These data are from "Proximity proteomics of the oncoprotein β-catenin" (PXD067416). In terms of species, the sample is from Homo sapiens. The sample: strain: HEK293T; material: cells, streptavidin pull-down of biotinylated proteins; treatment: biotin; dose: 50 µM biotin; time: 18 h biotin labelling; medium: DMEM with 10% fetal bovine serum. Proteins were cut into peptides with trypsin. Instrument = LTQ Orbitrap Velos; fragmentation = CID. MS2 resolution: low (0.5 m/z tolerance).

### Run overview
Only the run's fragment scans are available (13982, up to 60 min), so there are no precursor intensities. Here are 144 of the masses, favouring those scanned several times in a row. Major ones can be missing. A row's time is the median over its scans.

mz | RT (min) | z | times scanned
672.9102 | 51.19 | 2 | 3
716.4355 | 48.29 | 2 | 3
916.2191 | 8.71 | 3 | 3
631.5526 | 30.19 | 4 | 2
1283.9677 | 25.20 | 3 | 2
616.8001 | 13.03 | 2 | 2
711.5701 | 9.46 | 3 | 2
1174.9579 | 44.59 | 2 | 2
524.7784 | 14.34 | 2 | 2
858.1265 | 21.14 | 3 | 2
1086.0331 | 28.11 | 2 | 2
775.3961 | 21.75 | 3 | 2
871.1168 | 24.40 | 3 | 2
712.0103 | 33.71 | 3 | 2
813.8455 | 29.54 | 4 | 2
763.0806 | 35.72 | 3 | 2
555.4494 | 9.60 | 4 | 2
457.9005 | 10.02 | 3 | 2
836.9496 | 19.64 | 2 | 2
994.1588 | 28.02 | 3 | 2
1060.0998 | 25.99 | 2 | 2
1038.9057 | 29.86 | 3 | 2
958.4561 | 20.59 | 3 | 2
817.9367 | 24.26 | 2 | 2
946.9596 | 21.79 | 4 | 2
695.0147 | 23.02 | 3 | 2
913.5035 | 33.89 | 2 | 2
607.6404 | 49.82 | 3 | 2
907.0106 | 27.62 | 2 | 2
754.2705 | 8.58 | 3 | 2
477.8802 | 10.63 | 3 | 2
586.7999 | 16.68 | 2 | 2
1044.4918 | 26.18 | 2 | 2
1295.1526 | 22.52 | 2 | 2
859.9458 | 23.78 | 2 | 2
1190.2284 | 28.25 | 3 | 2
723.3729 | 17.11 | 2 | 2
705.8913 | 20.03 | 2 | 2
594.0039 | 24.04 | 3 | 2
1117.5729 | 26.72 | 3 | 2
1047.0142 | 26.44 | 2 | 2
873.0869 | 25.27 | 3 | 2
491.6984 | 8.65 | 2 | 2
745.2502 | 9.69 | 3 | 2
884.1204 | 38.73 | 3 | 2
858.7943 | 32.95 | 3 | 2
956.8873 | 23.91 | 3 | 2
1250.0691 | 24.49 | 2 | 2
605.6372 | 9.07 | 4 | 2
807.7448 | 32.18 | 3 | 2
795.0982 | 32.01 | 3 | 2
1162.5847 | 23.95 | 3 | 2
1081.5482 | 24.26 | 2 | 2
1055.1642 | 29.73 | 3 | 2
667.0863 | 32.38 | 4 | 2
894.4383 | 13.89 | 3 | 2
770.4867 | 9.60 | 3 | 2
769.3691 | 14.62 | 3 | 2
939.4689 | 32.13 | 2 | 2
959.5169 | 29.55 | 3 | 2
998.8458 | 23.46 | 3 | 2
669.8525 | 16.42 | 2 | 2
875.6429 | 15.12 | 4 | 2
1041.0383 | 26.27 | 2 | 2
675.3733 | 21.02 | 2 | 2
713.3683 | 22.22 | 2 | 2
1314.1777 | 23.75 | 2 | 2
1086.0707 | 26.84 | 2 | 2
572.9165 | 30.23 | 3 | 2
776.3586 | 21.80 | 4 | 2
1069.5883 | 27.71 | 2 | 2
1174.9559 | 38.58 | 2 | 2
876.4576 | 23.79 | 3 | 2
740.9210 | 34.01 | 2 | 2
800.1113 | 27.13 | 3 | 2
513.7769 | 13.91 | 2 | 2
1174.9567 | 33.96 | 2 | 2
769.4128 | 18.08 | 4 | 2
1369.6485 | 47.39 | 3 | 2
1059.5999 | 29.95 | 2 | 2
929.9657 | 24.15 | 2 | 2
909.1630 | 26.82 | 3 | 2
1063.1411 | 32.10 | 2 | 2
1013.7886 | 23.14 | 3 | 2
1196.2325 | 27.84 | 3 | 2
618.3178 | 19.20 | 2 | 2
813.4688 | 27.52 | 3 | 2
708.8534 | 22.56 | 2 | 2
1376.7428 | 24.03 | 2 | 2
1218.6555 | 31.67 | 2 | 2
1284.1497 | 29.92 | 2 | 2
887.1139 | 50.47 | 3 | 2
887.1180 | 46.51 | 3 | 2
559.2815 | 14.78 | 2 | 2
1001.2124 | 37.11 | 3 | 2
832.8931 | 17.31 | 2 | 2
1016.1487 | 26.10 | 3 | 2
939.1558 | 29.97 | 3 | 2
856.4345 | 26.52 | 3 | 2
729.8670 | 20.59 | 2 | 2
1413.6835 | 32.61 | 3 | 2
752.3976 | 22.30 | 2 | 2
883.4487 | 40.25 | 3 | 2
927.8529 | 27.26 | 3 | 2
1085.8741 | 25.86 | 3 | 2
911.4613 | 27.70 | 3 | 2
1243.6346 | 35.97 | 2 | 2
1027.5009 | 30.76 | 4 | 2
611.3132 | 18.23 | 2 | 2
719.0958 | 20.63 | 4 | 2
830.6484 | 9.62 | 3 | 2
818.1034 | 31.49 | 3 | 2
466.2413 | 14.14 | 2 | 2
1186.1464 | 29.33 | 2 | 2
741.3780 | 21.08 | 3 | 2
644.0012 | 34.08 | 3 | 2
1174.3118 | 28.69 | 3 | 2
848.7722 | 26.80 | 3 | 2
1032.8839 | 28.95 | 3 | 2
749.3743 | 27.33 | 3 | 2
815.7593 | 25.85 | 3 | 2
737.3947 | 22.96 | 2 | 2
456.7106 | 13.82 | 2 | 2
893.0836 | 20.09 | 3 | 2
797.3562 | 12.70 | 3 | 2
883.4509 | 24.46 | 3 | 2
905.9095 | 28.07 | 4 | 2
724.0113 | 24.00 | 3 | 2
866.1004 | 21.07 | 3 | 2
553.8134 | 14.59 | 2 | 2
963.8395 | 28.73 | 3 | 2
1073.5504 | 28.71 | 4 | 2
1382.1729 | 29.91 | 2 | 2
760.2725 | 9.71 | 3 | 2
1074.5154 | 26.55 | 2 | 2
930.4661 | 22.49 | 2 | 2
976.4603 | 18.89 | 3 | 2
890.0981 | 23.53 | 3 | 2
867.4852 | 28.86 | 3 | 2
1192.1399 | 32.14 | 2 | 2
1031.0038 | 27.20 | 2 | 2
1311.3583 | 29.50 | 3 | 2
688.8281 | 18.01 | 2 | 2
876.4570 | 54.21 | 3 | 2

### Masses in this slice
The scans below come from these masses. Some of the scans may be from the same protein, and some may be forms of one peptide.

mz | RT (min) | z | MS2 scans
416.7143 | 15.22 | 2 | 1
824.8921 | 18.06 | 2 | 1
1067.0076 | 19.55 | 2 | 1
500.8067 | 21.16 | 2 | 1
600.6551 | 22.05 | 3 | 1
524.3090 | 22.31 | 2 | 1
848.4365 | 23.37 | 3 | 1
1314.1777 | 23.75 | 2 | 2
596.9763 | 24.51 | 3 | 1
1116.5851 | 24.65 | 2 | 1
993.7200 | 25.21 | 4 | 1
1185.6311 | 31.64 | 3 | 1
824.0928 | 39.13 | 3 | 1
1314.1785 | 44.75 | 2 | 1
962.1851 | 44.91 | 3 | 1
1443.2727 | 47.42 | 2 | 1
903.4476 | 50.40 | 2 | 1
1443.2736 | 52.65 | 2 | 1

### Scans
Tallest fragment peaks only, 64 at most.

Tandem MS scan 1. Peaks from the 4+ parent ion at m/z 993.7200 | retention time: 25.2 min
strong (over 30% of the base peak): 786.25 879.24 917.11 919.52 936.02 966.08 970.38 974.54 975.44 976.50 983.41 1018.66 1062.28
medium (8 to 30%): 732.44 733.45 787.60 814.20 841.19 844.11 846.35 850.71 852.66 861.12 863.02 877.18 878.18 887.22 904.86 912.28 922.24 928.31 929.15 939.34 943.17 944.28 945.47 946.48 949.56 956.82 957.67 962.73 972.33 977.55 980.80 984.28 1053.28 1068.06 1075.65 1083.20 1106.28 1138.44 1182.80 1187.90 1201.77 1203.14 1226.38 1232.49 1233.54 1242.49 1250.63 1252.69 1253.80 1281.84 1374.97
Fragment ions: no assignments
Putative peptide: not identified

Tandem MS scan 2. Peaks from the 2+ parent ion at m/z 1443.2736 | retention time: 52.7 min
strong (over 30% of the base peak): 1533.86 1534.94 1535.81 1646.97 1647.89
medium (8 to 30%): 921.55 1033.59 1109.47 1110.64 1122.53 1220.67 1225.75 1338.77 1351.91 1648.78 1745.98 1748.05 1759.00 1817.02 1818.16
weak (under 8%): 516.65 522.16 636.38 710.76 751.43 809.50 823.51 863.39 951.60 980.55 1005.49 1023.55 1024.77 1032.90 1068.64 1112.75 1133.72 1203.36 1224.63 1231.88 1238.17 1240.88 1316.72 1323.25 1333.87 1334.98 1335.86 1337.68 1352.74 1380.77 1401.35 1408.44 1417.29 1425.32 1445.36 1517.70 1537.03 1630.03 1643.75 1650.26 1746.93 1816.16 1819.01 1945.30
Fragment ions: {"y7+": 921.55, "y9+": 1109.47, "y10+": 1224.63, "y11+": 1337.68, "y13+": 1533.86, "y14+": 1646.97, "y15+": 1745.98, "y16+": 1817.02, "b11+": 1068.64, "b14+": 1351.91, "y8-NH3+": 1005.49, "b6-NH3+": 636.38, "b7-NH3+": 751.43, "b10-H2O+": 951.60, "b12-NH3+": 1122.53, "b13-H2O+": 1220.67, "b14-H2O+": 1333.87, "b18-NH3+": 1759.00, "a18+": 1748.05, "y9+ iso1": 1110.64, "b14-H2O+ iso1": 1334.98, "b14+ iso1": 1352.74, "y13+ iso1": 1534.94, "y14+ iso1": 1647.89, "y15+ iso1": 1746.93, "y16+ iso1": 1818.16}
Putative peptide: QILGQLDGGSVAVLPVIDSTNQYLLDR as its M+1 isotope (more likely than not); alternatively QILGQLDGGSVAVLPVIDSTN[Deamidated]QYLLDR (less likely)
Source protein: Bifunctional ligase/repressor BirA (birA, P06709, Escherichia coli), a common contaminant

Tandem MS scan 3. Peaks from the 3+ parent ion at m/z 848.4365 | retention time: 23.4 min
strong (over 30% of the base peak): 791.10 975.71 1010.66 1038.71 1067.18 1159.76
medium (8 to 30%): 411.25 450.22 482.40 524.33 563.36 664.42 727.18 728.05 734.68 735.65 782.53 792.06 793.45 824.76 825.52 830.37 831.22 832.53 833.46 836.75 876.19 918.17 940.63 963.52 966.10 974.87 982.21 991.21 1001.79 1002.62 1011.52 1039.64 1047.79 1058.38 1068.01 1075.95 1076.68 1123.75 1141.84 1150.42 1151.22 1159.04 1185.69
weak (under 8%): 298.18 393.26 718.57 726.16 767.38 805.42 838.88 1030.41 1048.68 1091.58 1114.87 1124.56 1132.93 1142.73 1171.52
Fragment ions: {"y4+": 450.22, "y5+": 563.36, "y6+": 664.42, "y7+": 793.45, "y9+": 963.52, "y9++": 482.40, "y10+": 1091.58, "y15++": 824.76, "y17++": 918.17, "y18++": 974.87, "y19++": 1010.66, "y20++": 1067.18, "y21++": 1123.75, "y22++": 1159.04, "b3+": 298.18, "b4+": 411.25, "b5+": 524.33, "b14++": 727.18, "b15++": 791.10, "b17++": 876.19, "b18++": 940.63, "b19++": 991.21, "b20++": 1047.79, "b21++": 1075.95, "b22++": 1141.84, "y8-NH3+": 833.46, "b19-H2O++": 982.21, "b20-H2O++": 1038.71}
Putative peptide: LIALLANGEFHSGEQLGETLGMSR (almost certain)
Source protein: Bifunctional ligase/repressor BirA (birA, P06709, Escherichia coli), a common contaminant

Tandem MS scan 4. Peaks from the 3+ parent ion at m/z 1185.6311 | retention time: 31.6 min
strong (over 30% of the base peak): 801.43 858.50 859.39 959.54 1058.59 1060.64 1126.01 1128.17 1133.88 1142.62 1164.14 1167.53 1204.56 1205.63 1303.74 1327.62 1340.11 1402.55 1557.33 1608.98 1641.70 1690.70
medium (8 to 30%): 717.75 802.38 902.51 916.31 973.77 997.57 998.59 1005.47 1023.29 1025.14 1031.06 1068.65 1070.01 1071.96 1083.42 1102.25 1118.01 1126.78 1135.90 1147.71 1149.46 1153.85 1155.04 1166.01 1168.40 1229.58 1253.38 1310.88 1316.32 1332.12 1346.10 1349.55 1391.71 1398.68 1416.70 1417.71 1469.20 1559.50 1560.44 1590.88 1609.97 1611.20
Fragment ions: {"y6+": 801.43, "y7+": 858.50, "y8+": 959.54, "y9+": 1060.64, "y10+": 1147.71, "y11+": 1204.56, "y12+": 1303.74, "y13+": 1416.70, "y25++": 1346.10, "y26++": 1402.55, "y29++": 1557.33, "b15+": 1608.98, "b20++": 1070.01, "b26++": 1349.55, "b31++": 1641.70, "b32++": 1690.70, "y6+ iso1": 802.38, "y11+ iso1": 1205.63, "y13+ iso1": 1417.71, "b15+ iso1": 1609.97}
Putative peptide: IQSIPLVIGQFLEAVDQN[Deamidated]TAIVGSTTGSNYYVR (about even); alternatively IQSIPLVIGQ[Deamidated]FLEAVDQNTAIVGSTTGSNYYVR (less likely); alternatively IQSIPLVIGQFLEAVDQ[Deamidated]NTAIVGSTTGSNYYVR (less likely); alternatively IQSIPLVIGQFLEAVDQNTAIVGSTTGSNYYVR as its M+1 isotope (less likely)
Source protein: 26S proteasome regulatory subunit 6B (PSMC4, P43686)

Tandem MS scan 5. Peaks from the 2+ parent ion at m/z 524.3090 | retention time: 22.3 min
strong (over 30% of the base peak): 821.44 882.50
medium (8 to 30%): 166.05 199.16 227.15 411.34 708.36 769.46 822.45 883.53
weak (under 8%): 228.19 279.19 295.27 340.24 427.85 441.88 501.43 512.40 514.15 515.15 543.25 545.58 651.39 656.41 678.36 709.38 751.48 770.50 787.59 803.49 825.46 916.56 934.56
Fragment ions: {"y1+": 166.05, "y2+": 279.19, "y5+": 651.39, "y6+": 708.36, "y7+": 821.44, "y7++": 411.34, "b2+": 227.15, "b3+": 340.24, "b7+": 769.46, "b8+": 882.50, "b8++": 441.88, "y8-H2O+": 916.56, "b7-H2O+": 751.48, "a2+": 199.16, "y6+ iso1": 709.38, "b7+ iso1": 770.50, "y7+ iso1": 822.45, "b8+ iso1": 883.53}
Putative peptide: LIIGDKEIF (almost certain)
Source protein: Bifunctional ligase/repressor BirA (birA, P06709, Escherichia coli), a common contaminant

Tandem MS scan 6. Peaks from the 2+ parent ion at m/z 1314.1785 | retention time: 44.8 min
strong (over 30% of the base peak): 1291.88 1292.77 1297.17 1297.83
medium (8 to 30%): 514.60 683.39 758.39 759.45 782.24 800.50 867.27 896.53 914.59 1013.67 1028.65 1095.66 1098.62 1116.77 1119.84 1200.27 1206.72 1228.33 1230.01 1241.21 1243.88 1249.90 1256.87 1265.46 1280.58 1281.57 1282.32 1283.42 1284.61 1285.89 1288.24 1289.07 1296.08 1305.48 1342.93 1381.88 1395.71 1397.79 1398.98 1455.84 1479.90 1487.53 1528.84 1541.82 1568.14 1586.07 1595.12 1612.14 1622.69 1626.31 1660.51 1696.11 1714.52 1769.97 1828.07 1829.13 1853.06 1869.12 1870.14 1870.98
Fragment ions: {"y7+": 758.39, "y11+": 1230.01, "y12+": 1342.93, "y13+": 1528.84, "y14+": 1586.07, "y16+": 1828.07, "y16++": 914.59, "b4+": 514.60, "b10+": 1098.62, "b12+": 1397.79, "b14+": 1612.14, "b16+": 1869.12, "y15-H2O+": 1696.11, "b6-NH3+": 683.39, "b8-NH3+": 896.53, "b14-NH3+": 1595.12, "a9+ or y18++": 1013.67, "b12+ iso1": 1398.98, "y16+ iso1": 1829.13, "b16+ iso1": 1870.14}
Putative peptide: RVEESVVNQGWITLQEAGINLDR as its M+1 isotope (less likely)
Source protein: Bifunctional ligase/repressor BirA (birA, P06709, Escherichia coli), a common contaminant, if the peptide is right

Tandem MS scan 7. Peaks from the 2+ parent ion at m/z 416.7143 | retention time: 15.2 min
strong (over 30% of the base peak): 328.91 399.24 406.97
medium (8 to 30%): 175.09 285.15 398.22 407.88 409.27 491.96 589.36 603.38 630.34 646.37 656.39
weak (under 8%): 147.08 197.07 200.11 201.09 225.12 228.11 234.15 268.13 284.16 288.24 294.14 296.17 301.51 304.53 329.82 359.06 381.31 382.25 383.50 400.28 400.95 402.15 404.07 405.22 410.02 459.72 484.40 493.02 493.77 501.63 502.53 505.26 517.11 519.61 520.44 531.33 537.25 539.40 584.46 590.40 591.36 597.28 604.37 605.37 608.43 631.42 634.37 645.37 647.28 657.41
Fragment ions: no assignments
Putative peptide: unidentified

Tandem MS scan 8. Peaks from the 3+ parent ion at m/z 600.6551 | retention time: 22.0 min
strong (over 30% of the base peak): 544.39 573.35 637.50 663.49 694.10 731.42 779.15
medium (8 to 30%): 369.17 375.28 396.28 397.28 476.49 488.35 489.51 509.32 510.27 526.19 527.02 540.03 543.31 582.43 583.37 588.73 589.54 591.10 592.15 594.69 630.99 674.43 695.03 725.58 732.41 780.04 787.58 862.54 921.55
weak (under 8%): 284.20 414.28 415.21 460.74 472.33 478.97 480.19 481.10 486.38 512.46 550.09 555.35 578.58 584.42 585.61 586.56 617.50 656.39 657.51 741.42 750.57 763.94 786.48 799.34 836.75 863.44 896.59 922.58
Fragment ions: {"y3+": 375.28, "y4+": 488.35, "y5+": 617.50, "y6+": 674.43, "y7+": 731.42, "y8+": 862.54, "y10++": 573.35, "y11++": 637.50, "y12++": 694.10, "y13++": 750.57, "y14++": 779.15, "y15++": 836.75, "b4+": 414.28, "y6-H2O+": 656.39, "b3-NH3+": 284.20, "b4-H2O+": 396.28, "b4-NH3+": 397.28, "b5-H2O+": 509.32, "b5-NH3+": 510.27, "b11-H2O++": 583.37, "parent-H2O+++": 594.69, "y4+ iso1": 489.51, "y7+ iso1": 732.41, "y8+ iso1": 863.44}
Putative peptide: QDGIIKPWMGGEISLR (almost certain)
Source protein: Bifunctional ligase/repressor BirA (birA, P06709, Escherichia coli), a common contaminant

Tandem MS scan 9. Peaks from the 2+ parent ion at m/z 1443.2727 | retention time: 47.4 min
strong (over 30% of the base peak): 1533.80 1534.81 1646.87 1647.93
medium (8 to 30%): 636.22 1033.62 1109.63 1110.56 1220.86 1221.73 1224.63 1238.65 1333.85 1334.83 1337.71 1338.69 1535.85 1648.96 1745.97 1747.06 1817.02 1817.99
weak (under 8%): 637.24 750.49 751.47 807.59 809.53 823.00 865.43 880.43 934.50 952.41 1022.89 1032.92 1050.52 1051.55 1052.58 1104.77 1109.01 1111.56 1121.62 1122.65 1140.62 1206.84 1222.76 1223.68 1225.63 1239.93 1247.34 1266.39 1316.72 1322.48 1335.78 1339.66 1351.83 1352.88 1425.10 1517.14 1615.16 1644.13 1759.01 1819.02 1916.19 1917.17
Fragment ions: {"y9+": 1109.63, "y10+": 1224.63, "y11+": 1337.71, "y13+": 1533.80, "y14+": 1646.87, "y15+": 1745.97, "y16+": 1817.02, "y17+": 1916.19, "y25++": 1322.48, "b13+": 1238.65, "b14+": 1351.83, "b7-H2O+": 750.49, "b9-NH3+": 865.43, "b10-NH3+": 952.41, "b11-H2O+": 1050.52, "b12-H2O+": 1121.62, "b12-NH3+": 1122.65, "b14-H2O+": 1333.85, "b18-NH3+": 1759.01, "y9+ iso1": 1110.56, "y10+ iso1": 1225.63, "b14-H2O+ iso1": 1334.83, "y11+ iso1": 1338.69, "b14+ iso1": 1352.88, "y13+ iso1": 1534.81, "y14+ iso1": 1647.93, "y15+ iso1": 1747.06, "y16+ iso1": 1817.99, "y17+ iso1": 1917.17}
Putative peptide: QILGQLDGGSVAVLPVIDSTNQYLLDR as its M+1 isotope (highly likely)
Source protein: Bifunctional ligase/repressor BirA (birA, P06709, Escherichia coli), a common contaminant

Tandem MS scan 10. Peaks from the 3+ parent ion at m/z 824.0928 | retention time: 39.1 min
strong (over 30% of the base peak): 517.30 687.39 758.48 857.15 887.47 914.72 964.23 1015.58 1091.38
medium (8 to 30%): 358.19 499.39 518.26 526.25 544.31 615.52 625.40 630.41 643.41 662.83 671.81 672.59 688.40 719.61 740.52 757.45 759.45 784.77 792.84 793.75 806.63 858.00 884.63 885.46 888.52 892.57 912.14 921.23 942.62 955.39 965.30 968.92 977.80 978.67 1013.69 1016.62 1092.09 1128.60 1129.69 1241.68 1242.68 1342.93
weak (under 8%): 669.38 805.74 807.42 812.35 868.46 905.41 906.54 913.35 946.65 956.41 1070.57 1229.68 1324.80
Fragment ions: {"y4+": 517.30, "y5+": 630.41, "y6+": 687.39, "y7+": 758.48, "y8+": 887.47, "y9+": 1015.58, "y11+": 1229.68, "y11++": 615.52, "y12+": 1342.93, "y14++": 793.75, "y16++": 914.72, "y17++": 964.23, "y18++": 1013.69, "b3+": 358.19, "b5+": 544.31, "b6+": 643.41, "b7+": 757.45, "b8+": 885.46, "b9+": 942.62, "b11+": 1241.68, "b15++": 857.15, "b16++": 892.57, "b17++": 921.23, "b18++": 977.80, "b20++": 1091.38, "y6-H2O+": 669.38, "b5-H2O+": 526.25, "b6-H2O+": 625.40, "b8-NH3+": 868.46, "b13-H2O++": 719.61, "b17-H2O++": 912.14, "b12++ or y12++": 671.81, "b10+ or y10+": 1128.60, "y4+ iso1": 518.26, "y6+ iso1": 688.40, "y7+ iso1": 759.45, "y8+ iso1": 888.52, "y9+ iso1": 1016.62, "b11+ iso1": 1242.68}
Putative peptide: VEESVVNQGWITLQEAGINLDR (almost certain)
Source protein: Bifunctional ligase/repressor BirA (birA, P06709, Escherichia coli), a common contaminant

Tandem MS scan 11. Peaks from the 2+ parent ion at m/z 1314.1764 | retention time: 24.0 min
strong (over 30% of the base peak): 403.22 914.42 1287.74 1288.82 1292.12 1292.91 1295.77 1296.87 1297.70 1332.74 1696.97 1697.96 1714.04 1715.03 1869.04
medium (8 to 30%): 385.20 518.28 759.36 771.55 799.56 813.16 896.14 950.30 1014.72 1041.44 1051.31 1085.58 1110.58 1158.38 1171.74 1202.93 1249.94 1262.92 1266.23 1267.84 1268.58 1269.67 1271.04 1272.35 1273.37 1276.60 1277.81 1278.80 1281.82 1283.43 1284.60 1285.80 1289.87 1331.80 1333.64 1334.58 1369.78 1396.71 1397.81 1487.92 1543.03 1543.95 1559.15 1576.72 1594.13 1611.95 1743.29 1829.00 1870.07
Fragment ions: {"y3+": 403.22, "y4+": 518.28, "y7+": 759.36, "y16+": 1829.00, "b3+": 385.20, "b7+": 799.56, "b9+": 1041.44, "b11+": 1284.60, "b12+": 1397.81, "b14+": 1611.95, "b16+": 1869.04, "a7+": 771.55, "a12+": 1369.78, "b11+ iso1": 1285.80, "b16+ iso1": 1870.07}
Putative peptide: RVEESVVNQGWITLQEAGIN[Deamidated]LDR (highly likely)
Source protein: Bifunctional ligase/repressor BirA (birA, P06709, Escherichia coli), a common contaminant

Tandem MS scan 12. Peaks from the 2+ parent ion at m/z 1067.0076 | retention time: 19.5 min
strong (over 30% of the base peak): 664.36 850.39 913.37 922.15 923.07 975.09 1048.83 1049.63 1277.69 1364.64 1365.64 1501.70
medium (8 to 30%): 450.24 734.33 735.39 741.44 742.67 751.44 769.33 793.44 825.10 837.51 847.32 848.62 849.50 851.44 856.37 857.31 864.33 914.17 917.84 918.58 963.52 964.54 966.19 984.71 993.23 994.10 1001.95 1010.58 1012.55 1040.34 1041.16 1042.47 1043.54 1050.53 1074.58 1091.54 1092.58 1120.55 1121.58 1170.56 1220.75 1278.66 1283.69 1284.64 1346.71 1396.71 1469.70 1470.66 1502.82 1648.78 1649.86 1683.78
Against scan 3, the neutral mass is about 410.29 Da lighter. Recurring here: scan 3's y6+, y7+, y9+, y10+, y15++, y17++, y18++ and y19++.
Fragment ions: {"y4+": 450.24, "y6+": 664.36, "y7+": 793.44, "y8+": 850.39, "y9+": 963.52, "y10+": 1091.54, "y12+": 1277.69, "y13+": 1364.64, "y14+": 1501.70, "y15+": 1648.78, "y15++": 825.10, "y17++": 917.84, "y18++": 975.09, "y19++": 1010.58, "b7+": 769.33, "b8+": 856.37, "b9+": 913.37, "b10+": 1042.47, "b11+": 1170.56, "b12+": 1283.69, "b14+": 1469.70, "b16+": 1683.78, "a7+": 741.44, "b7-H2O+ or y14++": 751.44, "y8+ iso1": 851.44, "b8+ iso1": 857.31, "y9+ iso1": 964.54, "b10+ iso1": 1043.54, "y10+ iso1": 1092.58, "y12+ iso1": 1278.66, "b12+ iso1": 1284.64, "y13+ iso1": 1365.64, "b14+ iso1": 1470.66, "y14+ iso1": 1502.82, "y15+ iso1": 1649.86}
Putative peptide: LANGEFHSGEQLGETLGMSR (almost certain)
Source protein: Bifunctional ligase/repressor BirA (birA, P06709, Escherichia coli), a common contaminant

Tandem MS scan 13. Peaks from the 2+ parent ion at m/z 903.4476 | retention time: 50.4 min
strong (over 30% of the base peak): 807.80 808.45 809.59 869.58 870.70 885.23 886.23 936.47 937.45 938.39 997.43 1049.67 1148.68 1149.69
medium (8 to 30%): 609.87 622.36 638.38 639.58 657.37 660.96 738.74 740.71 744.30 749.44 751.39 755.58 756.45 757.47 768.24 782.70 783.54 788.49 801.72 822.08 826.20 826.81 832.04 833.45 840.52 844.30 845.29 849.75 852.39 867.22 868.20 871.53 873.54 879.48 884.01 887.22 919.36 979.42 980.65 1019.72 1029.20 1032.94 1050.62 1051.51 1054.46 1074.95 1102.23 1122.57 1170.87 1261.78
Fragment ions: {"y5+": 638.38, "y6+": 751.39, "y7+": 808.45, "y8+": 879.48, "y9+": 936.47, "y10+": 1049.67, "y11+": 1148.68, "y12+": 1261.78, "b7+": 657.37, "b8+": 756.45, "b9+": 869.58, "y7+ iso1": 809.59, "y9+ iso1": 937.45, "y10+ iso1": 1050.62, "y11+ iso1": 1149.69}
Putative peptide: TGDAAQIVIGAGINMAM[Oxidation]R as its M+1 isotope (highly likely)
Source protein: Bifunctional ligase/repressor BirA (birA, P06709, Escherichia coli), a common contaminant

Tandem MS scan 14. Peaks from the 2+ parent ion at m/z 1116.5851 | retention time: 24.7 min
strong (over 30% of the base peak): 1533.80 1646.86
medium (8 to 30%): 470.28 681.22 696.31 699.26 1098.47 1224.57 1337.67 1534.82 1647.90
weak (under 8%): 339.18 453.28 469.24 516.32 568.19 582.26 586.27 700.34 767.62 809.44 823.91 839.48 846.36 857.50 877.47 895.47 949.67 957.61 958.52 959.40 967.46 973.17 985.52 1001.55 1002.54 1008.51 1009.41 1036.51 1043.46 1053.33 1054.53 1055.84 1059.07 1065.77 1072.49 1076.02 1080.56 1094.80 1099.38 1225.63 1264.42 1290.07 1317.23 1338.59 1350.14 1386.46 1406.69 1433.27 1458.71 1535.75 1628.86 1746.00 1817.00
Fragment ions: {"y4+": 516.32, "y10+": 1224.57, "y11+": 1337.67, "y13+": 1533.80, "y14+": 1646.86, "y14++": 823.91, "y15+": 1746.00, "y16+": 1817.00, "y20++": 1059.07, "b7+": 586.27, "b8+": 699.26, "b10+": 895.47, "b11+": 1008.51, "y14-H2O+": 1628.86, "b6-H2O+": 469.24, "b7-H2O+": 568.19, "b8-H2O+": 681.22, "b10-H2O+": 877.47, "b8+ iso1": 700.34, "b11+ iso1": 1009.41, "y10+ iso1": 1225.63, "y11+ iso1": 1338.59, "y13+ iso1": 1534.82, "y14+ iso1": 1647.90}
Putative peptide: DGGSVAVLPVIDSTNQYLLDR (almost certain)
Source protein: Bifunctional ligase/repressor BirA (birA, P06709, Escherichia coli), a common contaminant

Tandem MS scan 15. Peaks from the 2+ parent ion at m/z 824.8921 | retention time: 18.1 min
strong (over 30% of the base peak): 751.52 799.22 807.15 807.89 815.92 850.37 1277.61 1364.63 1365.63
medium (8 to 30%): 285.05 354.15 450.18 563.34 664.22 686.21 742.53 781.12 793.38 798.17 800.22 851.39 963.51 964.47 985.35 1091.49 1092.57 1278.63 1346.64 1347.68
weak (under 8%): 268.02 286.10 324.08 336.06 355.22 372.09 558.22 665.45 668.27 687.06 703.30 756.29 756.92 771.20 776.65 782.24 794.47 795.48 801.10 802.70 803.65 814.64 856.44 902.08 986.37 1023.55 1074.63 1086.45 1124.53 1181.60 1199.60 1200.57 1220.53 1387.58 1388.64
Relative to scan 12, this peptide measures about 484.23 Da lighter. The peaks in common include that scan's y4+, y6+, y7+, y8+, y9+, y10+, y12+ and y13+. Shifted by that mass: that scan's b7+ to 285.05 (b2+ here), b8+ to 372.09 (b3+ here), b10+ to 558.22 (b5+ here), b11+ to 686.21 (b6+ here), b12+ to 799.22 (b7+ here).
Fragment ions: {"y4+": 450.18, "y5+": 563.34, "y6+": 664.22, "y7+": 793.38, "y8+": 850.37, "y9+": 963.51, "y10+": 1091.49, "y11+": 1220.53, "y12+": 1277.61, "y13+": 1364.63, "y14++": 751.52, "b2+": 285.05, "b3+": 372.09, "b5+": 558.22, "b6+": 686.21, "b7+": 799.22, "b8+": 856.44, "b9+": 985.35, "b10+": 1086.45, "b11+": 1199.60, "b13+": 1387.58, "y13-H2O+": 1346.64, "y14-H2O++": 742.53, "b2-NH3+": 268.02, "b3-H2O+": 354.15, "b6-H2O+": 668.27, "b11-H2O+": 1181.60, "parent-H2O++": 815.92, "b3-H2O+ iso1": 355.22, "y7+ iso1": 794.47, "b7+ iso1": 800.22, "y8+ iso1": 851.39, "y9+ iso1": 964.47, "b9+ iso1": 986.37, "y10+ iso1": 1092.57, "b11+ iso1": 1200.57, "y12+ iso1": 1278.63, "y13-H2O+ iso1": 1347.68, "y13+ iso1": 1365.63, "b13+ iso1": 1388.64}
Putative peptide: FHSGEQLGETLGMSR (almost certain)
Source protein: Bifunctional ligase/repressor BirA (birA, P06709, Escherichia coli), a common contaminant

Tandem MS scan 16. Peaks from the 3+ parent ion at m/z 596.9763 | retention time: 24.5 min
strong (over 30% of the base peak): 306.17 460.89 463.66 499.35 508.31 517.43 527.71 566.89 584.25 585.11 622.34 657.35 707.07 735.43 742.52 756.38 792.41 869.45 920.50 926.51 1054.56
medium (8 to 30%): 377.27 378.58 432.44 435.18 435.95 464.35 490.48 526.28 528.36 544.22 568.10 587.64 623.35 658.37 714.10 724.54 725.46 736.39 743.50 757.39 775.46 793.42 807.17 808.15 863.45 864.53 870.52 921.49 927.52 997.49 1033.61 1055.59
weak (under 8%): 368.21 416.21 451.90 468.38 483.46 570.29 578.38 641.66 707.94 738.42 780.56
Fragment ions: {"y2+": 306.17, "y3+": 377.27, "y4+": 508.31, "y5+": 622.34, "y6+": 735.43, "y6++": 368.21, "y7+": 792.41, "y8+": 863.45, "y8++": 432.44, "y9+": 920.50, "y9++": 460.89, "y10+": 1033.61, "y10++": 517.43, "y11++": 566.89, "b5+": 416.21, "b6+": 544.22, "b7+": 657.35, "b8+": 756.38, "b9+": 869.45, "b9++": 435.18, "b10+": 926.51, "b10++": 463.66, "b11+": 997.49, "b11++": 499.35, "b12+": 1054.56, "b12++": 527.71, "b13++": 584.25, "b14++": 641.66, "b15++": 707.07, "b16++": 742.52, "b17++": 808.15, "y9-H2O++": 451.90, "b6-H2O+": 526.28, "b8-H2O+": 738.42, "b11-H2O++": 490.48, "b7+ iso1": 658.37, "y6+ iso1": 736.39, "b8+ iso1": 757.39, "y7+ iso1": 793.42, "y8+ iso1": 864.53, "b9+ iso1": 870.52, "y9+ iso1": 921.49, "b10+ iso1": 927.52, "b12+ iso1": 1055.59}
Putative peptide: TGDAAQIVIGAGINMAMR (almost certain)
Source protein: Bifunctional ligase/repressor BirA (birA, P06709, Escherichia coli), a common contaminant

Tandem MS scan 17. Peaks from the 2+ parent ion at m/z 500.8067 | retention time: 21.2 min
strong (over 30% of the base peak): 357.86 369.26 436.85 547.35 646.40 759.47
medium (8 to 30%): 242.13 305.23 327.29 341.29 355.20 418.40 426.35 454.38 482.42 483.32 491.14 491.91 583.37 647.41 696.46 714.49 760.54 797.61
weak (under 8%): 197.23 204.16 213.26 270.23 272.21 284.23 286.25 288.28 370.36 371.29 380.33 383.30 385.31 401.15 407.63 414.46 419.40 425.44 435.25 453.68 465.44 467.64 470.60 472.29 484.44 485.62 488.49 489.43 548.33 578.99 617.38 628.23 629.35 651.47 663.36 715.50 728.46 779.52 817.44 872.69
Fragment ions: {"y2+": 204.16, "y3+": 305.23, "y4+": 418.40, "y5+": 547.35, "y6+": 646.40, "y7+": 759.47, "y8++": 436.85, "b3+": 242.13, "b4+": 355.20, "b5+": 454.38, "b6+": 583.37, "b7+": 696.46, "b8+": 797.61, "y6-NH3+": 629.35, "b8-H2O+": 779.52, "a4+": 327.29, "a5+": 426.35, "parent-H2O++": 491.91, "y4+ iso1": 419.40, "y5+ iso1": 548.33, "y6+ iso1": 647.41, "y7+ iso1": 760.54}
Putative peptide: AGILVELTGK (almost certain)
Source protein: Bifunctional ligase/repressor BirA (birA, P06709, Escherichia coli), a common contaminant

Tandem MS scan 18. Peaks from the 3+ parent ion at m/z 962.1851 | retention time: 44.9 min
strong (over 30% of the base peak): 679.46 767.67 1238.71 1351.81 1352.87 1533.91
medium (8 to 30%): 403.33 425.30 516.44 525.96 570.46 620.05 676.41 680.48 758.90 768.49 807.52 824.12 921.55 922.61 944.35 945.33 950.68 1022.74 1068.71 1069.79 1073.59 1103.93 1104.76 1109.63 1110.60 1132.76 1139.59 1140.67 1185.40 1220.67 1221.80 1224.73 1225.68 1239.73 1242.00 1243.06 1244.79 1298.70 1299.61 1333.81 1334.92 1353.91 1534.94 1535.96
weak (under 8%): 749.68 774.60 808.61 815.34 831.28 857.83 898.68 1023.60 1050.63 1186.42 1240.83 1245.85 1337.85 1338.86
Compared with scan 14, this peptide measures about 652.38 Da heavier. Recurring here: that scan's y4+, y10+, y11+, y13+ and y14++. Shifted by that mass: that scan's b7+ to 1238.71 (b13+ here), b8+ to 1351.81 (b14+ here).
Fragment ions: {"y3+": 403.33, "y4+": 516.44, "y5+": 679.46, "y6+": 807.52, "y7+": 921.55, "y8+": 1022.74, "y9+": 1109.63, "y10+": 1224.73, "y11+": 1337.85, "y13+": 1533.91, "y13++": 767.67, "y14++": 824.12, "b11+": 1068.71, "b12+": 1139.59, "b13+": 1238.71, "b13++": 620.05, "b14+": 1351.81, "b14++": 676.41, "b16++": 774.60, "b17++": 831.28, "b22++": 1103.93, "b23++": 1185.40, "b24++": 1242.00, "b14-H2O+": 1333.81, "y5+ iso1": 680.48, "y7+ iso1": 922.61, "y8+ iso1": 1023.60, "b11+ iso1": 1069.79, "y9+ iso1": 1110.60, "b12+ iso1": 1140.67, "y10+ iso1": 1225.68, "b13+ iso1": 1239.73, "b14-H2O+ iso1": 1334.92, "y11+ iso1": 1338.86, "b14+ iso1": 1352.87, "y13+ iso1": 1534.94}
Putative peptide: QILGQLDGGSVAVLPVIDSTNQYLLDR (almost certain)
Source protein: Bifunctional ligase/repressor BirA (birA, P06709, Escherichia coli), a common contaminant

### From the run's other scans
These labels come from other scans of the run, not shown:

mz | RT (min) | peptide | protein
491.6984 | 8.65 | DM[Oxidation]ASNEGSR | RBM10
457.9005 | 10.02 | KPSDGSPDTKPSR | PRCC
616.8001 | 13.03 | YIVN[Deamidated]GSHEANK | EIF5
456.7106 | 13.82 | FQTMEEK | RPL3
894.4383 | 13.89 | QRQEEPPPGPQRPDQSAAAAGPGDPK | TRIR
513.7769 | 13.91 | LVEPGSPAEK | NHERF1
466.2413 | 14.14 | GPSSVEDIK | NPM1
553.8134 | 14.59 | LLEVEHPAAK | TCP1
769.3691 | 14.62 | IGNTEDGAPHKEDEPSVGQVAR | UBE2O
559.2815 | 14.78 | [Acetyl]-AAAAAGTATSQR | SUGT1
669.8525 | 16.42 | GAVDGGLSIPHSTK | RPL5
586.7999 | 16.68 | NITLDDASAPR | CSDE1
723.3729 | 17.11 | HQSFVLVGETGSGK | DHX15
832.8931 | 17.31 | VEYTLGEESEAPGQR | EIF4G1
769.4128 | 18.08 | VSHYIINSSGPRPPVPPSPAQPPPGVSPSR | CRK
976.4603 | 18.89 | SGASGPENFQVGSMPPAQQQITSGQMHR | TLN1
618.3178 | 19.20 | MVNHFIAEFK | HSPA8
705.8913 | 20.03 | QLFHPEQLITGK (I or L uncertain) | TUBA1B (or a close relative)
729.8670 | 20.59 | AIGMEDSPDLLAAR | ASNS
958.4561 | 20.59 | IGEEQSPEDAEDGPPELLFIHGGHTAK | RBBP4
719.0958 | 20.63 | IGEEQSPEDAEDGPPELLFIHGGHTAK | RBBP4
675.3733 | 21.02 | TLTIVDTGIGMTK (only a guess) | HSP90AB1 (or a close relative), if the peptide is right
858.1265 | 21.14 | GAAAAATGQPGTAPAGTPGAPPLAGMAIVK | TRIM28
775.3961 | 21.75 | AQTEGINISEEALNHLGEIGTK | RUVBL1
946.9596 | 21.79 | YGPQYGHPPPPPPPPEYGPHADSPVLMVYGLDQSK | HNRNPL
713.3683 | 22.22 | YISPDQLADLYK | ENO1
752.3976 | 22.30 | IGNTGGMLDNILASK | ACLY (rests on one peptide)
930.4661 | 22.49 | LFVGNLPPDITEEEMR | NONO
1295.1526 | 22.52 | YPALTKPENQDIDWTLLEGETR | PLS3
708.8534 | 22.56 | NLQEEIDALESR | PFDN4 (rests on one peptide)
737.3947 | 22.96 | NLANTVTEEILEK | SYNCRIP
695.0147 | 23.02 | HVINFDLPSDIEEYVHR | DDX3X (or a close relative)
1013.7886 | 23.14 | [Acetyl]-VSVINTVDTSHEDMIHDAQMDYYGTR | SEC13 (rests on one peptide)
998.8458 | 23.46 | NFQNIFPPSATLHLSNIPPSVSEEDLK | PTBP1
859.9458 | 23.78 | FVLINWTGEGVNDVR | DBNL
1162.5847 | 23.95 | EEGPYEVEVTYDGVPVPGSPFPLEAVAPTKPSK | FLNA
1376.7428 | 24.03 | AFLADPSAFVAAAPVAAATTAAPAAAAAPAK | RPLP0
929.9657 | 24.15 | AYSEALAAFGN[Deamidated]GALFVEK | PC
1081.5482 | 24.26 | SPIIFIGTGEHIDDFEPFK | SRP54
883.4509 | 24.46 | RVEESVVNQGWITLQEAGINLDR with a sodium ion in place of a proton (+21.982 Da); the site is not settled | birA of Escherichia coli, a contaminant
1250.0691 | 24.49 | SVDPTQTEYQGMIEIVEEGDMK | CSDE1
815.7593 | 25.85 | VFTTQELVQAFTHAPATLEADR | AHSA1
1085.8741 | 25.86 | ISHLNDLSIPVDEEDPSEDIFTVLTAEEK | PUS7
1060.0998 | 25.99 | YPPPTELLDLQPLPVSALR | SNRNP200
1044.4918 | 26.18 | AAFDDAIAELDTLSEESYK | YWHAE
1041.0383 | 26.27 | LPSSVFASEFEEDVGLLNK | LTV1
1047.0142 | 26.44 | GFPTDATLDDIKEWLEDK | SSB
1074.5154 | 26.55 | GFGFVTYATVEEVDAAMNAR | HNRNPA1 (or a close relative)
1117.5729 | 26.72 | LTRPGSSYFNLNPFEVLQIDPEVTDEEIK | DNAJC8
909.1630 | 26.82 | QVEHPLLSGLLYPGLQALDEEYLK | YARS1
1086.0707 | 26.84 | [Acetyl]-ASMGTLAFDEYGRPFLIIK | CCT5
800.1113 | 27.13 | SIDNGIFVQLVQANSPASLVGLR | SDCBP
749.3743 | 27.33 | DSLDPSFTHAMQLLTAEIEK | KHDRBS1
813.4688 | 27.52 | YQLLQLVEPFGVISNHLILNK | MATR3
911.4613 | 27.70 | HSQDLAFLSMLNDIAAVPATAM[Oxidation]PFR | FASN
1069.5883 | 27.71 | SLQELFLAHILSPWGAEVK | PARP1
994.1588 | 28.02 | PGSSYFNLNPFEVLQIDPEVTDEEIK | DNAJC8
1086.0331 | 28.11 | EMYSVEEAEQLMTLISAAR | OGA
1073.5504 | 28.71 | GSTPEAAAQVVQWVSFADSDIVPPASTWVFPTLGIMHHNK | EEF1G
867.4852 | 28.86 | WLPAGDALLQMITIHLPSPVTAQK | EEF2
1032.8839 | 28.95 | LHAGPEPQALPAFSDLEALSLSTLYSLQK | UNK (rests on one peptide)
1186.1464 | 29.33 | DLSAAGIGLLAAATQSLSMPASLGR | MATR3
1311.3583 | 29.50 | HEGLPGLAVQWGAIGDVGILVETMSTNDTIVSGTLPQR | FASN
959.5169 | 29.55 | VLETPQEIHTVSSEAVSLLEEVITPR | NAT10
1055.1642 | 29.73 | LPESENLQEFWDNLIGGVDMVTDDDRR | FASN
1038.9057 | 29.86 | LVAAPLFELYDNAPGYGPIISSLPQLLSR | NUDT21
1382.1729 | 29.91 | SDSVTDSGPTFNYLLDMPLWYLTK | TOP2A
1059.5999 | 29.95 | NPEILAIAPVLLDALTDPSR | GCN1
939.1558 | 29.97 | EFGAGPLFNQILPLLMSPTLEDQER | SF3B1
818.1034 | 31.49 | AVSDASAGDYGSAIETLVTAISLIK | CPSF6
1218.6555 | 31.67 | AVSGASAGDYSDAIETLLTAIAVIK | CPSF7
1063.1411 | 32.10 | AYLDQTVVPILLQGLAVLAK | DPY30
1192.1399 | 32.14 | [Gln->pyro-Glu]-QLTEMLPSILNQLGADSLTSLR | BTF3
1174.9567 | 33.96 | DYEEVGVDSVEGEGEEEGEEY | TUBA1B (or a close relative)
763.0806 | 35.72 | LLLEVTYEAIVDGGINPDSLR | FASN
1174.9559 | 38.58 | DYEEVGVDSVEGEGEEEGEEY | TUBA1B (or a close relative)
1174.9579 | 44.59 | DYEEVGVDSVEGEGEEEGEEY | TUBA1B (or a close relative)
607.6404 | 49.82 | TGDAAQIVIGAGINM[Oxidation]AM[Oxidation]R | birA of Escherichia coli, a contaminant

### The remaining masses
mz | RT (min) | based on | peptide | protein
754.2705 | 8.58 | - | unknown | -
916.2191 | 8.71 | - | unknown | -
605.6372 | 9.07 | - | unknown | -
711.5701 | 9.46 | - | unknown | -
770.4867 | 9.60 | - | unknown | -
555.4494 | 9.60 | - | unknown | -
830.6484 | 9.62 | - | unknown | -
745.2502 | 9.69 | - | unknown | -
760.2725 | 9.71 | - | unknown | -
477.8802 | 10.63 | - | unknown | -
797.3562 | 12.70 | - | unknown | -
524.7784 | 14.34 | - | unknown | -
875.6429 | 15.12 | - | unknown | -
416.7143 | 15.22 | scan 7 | unknown | -
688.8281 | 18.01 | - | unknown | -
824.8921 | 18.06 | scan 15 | FHSGEQLGETLGMSR | birA of Escherichia coli, a contaminant
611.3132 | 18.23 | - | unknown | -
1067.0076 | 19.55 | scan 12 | LANGEFHSGEQLGETLGMSR | birA of Escherichia coli, a contaminant
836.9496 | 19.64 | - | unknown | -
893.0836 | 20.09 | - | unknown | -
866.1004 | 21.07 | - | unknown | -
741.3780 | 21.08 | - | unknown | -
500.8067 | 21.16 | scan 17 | AGILVELTGK | birA of Escherichia coli, a contaminant
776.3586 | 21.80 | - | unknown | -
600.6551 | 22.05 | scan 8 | QDGIIKPWMGGEISLR | birA of Escherichia coli, a contaminant
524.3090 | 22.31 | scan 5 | LIIGDKEIF | birA of Escherichia coli, a contaminant
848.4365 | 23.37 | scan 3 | LIALLANGEFHSGEQLGETLGMSR | birA of Escherichia coli, a contaminant
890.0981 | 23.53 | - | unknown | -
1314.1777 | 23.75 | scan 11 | RVEESVVNQGWITLQEAGIN[Deamidated]LDR | birA of Escherichia coli, a contaminant
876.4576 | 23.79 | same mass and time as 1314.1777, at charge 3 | RVEESVVNQGWITLQEAGIN[Deamidated]LDR | birA of Escherichia coli, a contaminant
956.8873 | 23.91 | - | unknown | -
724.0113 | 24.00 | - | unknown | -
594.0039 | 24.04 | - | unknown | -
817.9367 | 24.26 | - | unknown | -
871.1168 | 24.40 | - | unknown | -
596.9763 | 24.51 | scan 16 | TGDAAQIVIGAGINMAMR | birA of Escherichia coli, a contaminant
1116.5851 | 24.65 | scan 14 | DGGSVAVLPVIDSTNQYLLDR | birA of Escherichia coli, a contaminant
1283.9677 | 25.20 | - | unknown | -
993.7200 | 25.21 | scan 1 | unknown | -
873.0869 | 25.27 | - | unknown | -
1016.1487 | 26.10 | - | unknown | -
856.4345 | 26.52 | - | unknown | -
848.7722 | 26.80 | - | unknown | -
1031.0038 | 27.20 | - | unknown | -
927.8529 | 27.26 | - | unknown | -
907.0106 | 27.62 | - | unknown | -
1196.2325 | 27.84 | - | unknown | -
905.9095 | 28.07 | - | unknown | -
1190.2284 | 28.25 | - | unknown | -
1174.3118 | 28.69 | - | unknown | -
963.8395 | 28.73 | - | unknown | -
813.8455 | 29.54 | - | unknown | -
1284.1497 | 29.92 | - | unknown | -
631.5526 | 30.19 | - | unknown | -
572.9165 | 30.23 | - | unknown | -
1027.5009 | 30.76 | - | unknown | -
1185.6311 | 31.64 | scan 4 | IQSIPLVIGQFLEAVDQN[Deamidated]TAIVGSTTGSNYYVR (modification uncertain) | PSMC4
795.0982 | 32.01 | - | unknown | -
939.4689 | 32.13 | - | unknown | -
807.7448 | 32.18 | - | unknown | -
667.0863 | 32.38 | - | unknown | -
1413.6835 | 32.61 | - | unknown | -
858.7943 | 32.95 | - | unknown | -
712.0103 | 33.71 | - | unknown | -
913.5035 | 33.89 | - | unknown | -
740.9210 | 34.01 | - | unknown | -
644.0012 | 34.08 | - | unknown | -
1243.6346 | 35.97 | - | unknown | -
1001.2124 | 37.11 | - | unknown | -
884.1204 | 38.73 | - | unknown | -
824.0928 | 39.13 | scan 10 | VEESVVNQGWITLQEAGINLDR | birA of Escherichia coli, a contaminant
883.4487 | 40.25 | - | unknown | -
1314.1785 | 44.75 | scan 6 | RVEESVVNQGWITLQEAGINLDR as its M+1 isotope (only a guess) | birA of Escherichia coli, a contaminant, if the peptide is right
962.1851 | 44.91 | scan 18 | QILGQLDGGSVAVLPVIDSTNQYLLDR | birA of Escherichia coli, a contaminant
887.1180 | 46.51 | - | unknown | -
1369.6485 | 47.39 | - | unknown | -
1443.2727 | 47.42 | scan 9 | QILGQLDGGSVAVLPVIDSTNQYLLDR as its M+1 isotope | birA of Escherichia coli, a contaminant
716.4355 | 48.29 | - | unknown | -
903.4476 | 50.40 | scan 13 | TGDAAQIVIGAGINMAM[Oxidation]R as its M+1 isotope | birA of Escherichia coli, a contaminant
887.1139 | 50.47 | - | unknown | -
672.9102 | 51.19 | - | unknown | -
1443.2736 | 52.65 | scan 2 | QILGQLDGGSVAVLPVIDSTNQYLLDR as its M+1 isotope (uncertain) | birA of Escherichia coli, a contaminant
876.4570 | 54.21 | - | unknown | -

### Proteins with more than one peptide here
- Scans 2, 3, 5, 8, 9, 10, 11, 12, 13, 14, 15, 16, 17 and 18: 11 peptides of Bifunctional ligase/repressor BirA (birA, P06709, Escherichia coli), a common contaminant. These scans cover residues 10-33, 71-97, 185-235, 278-286 and 302-317 of its 321 residues. Scan 6 may belong here too.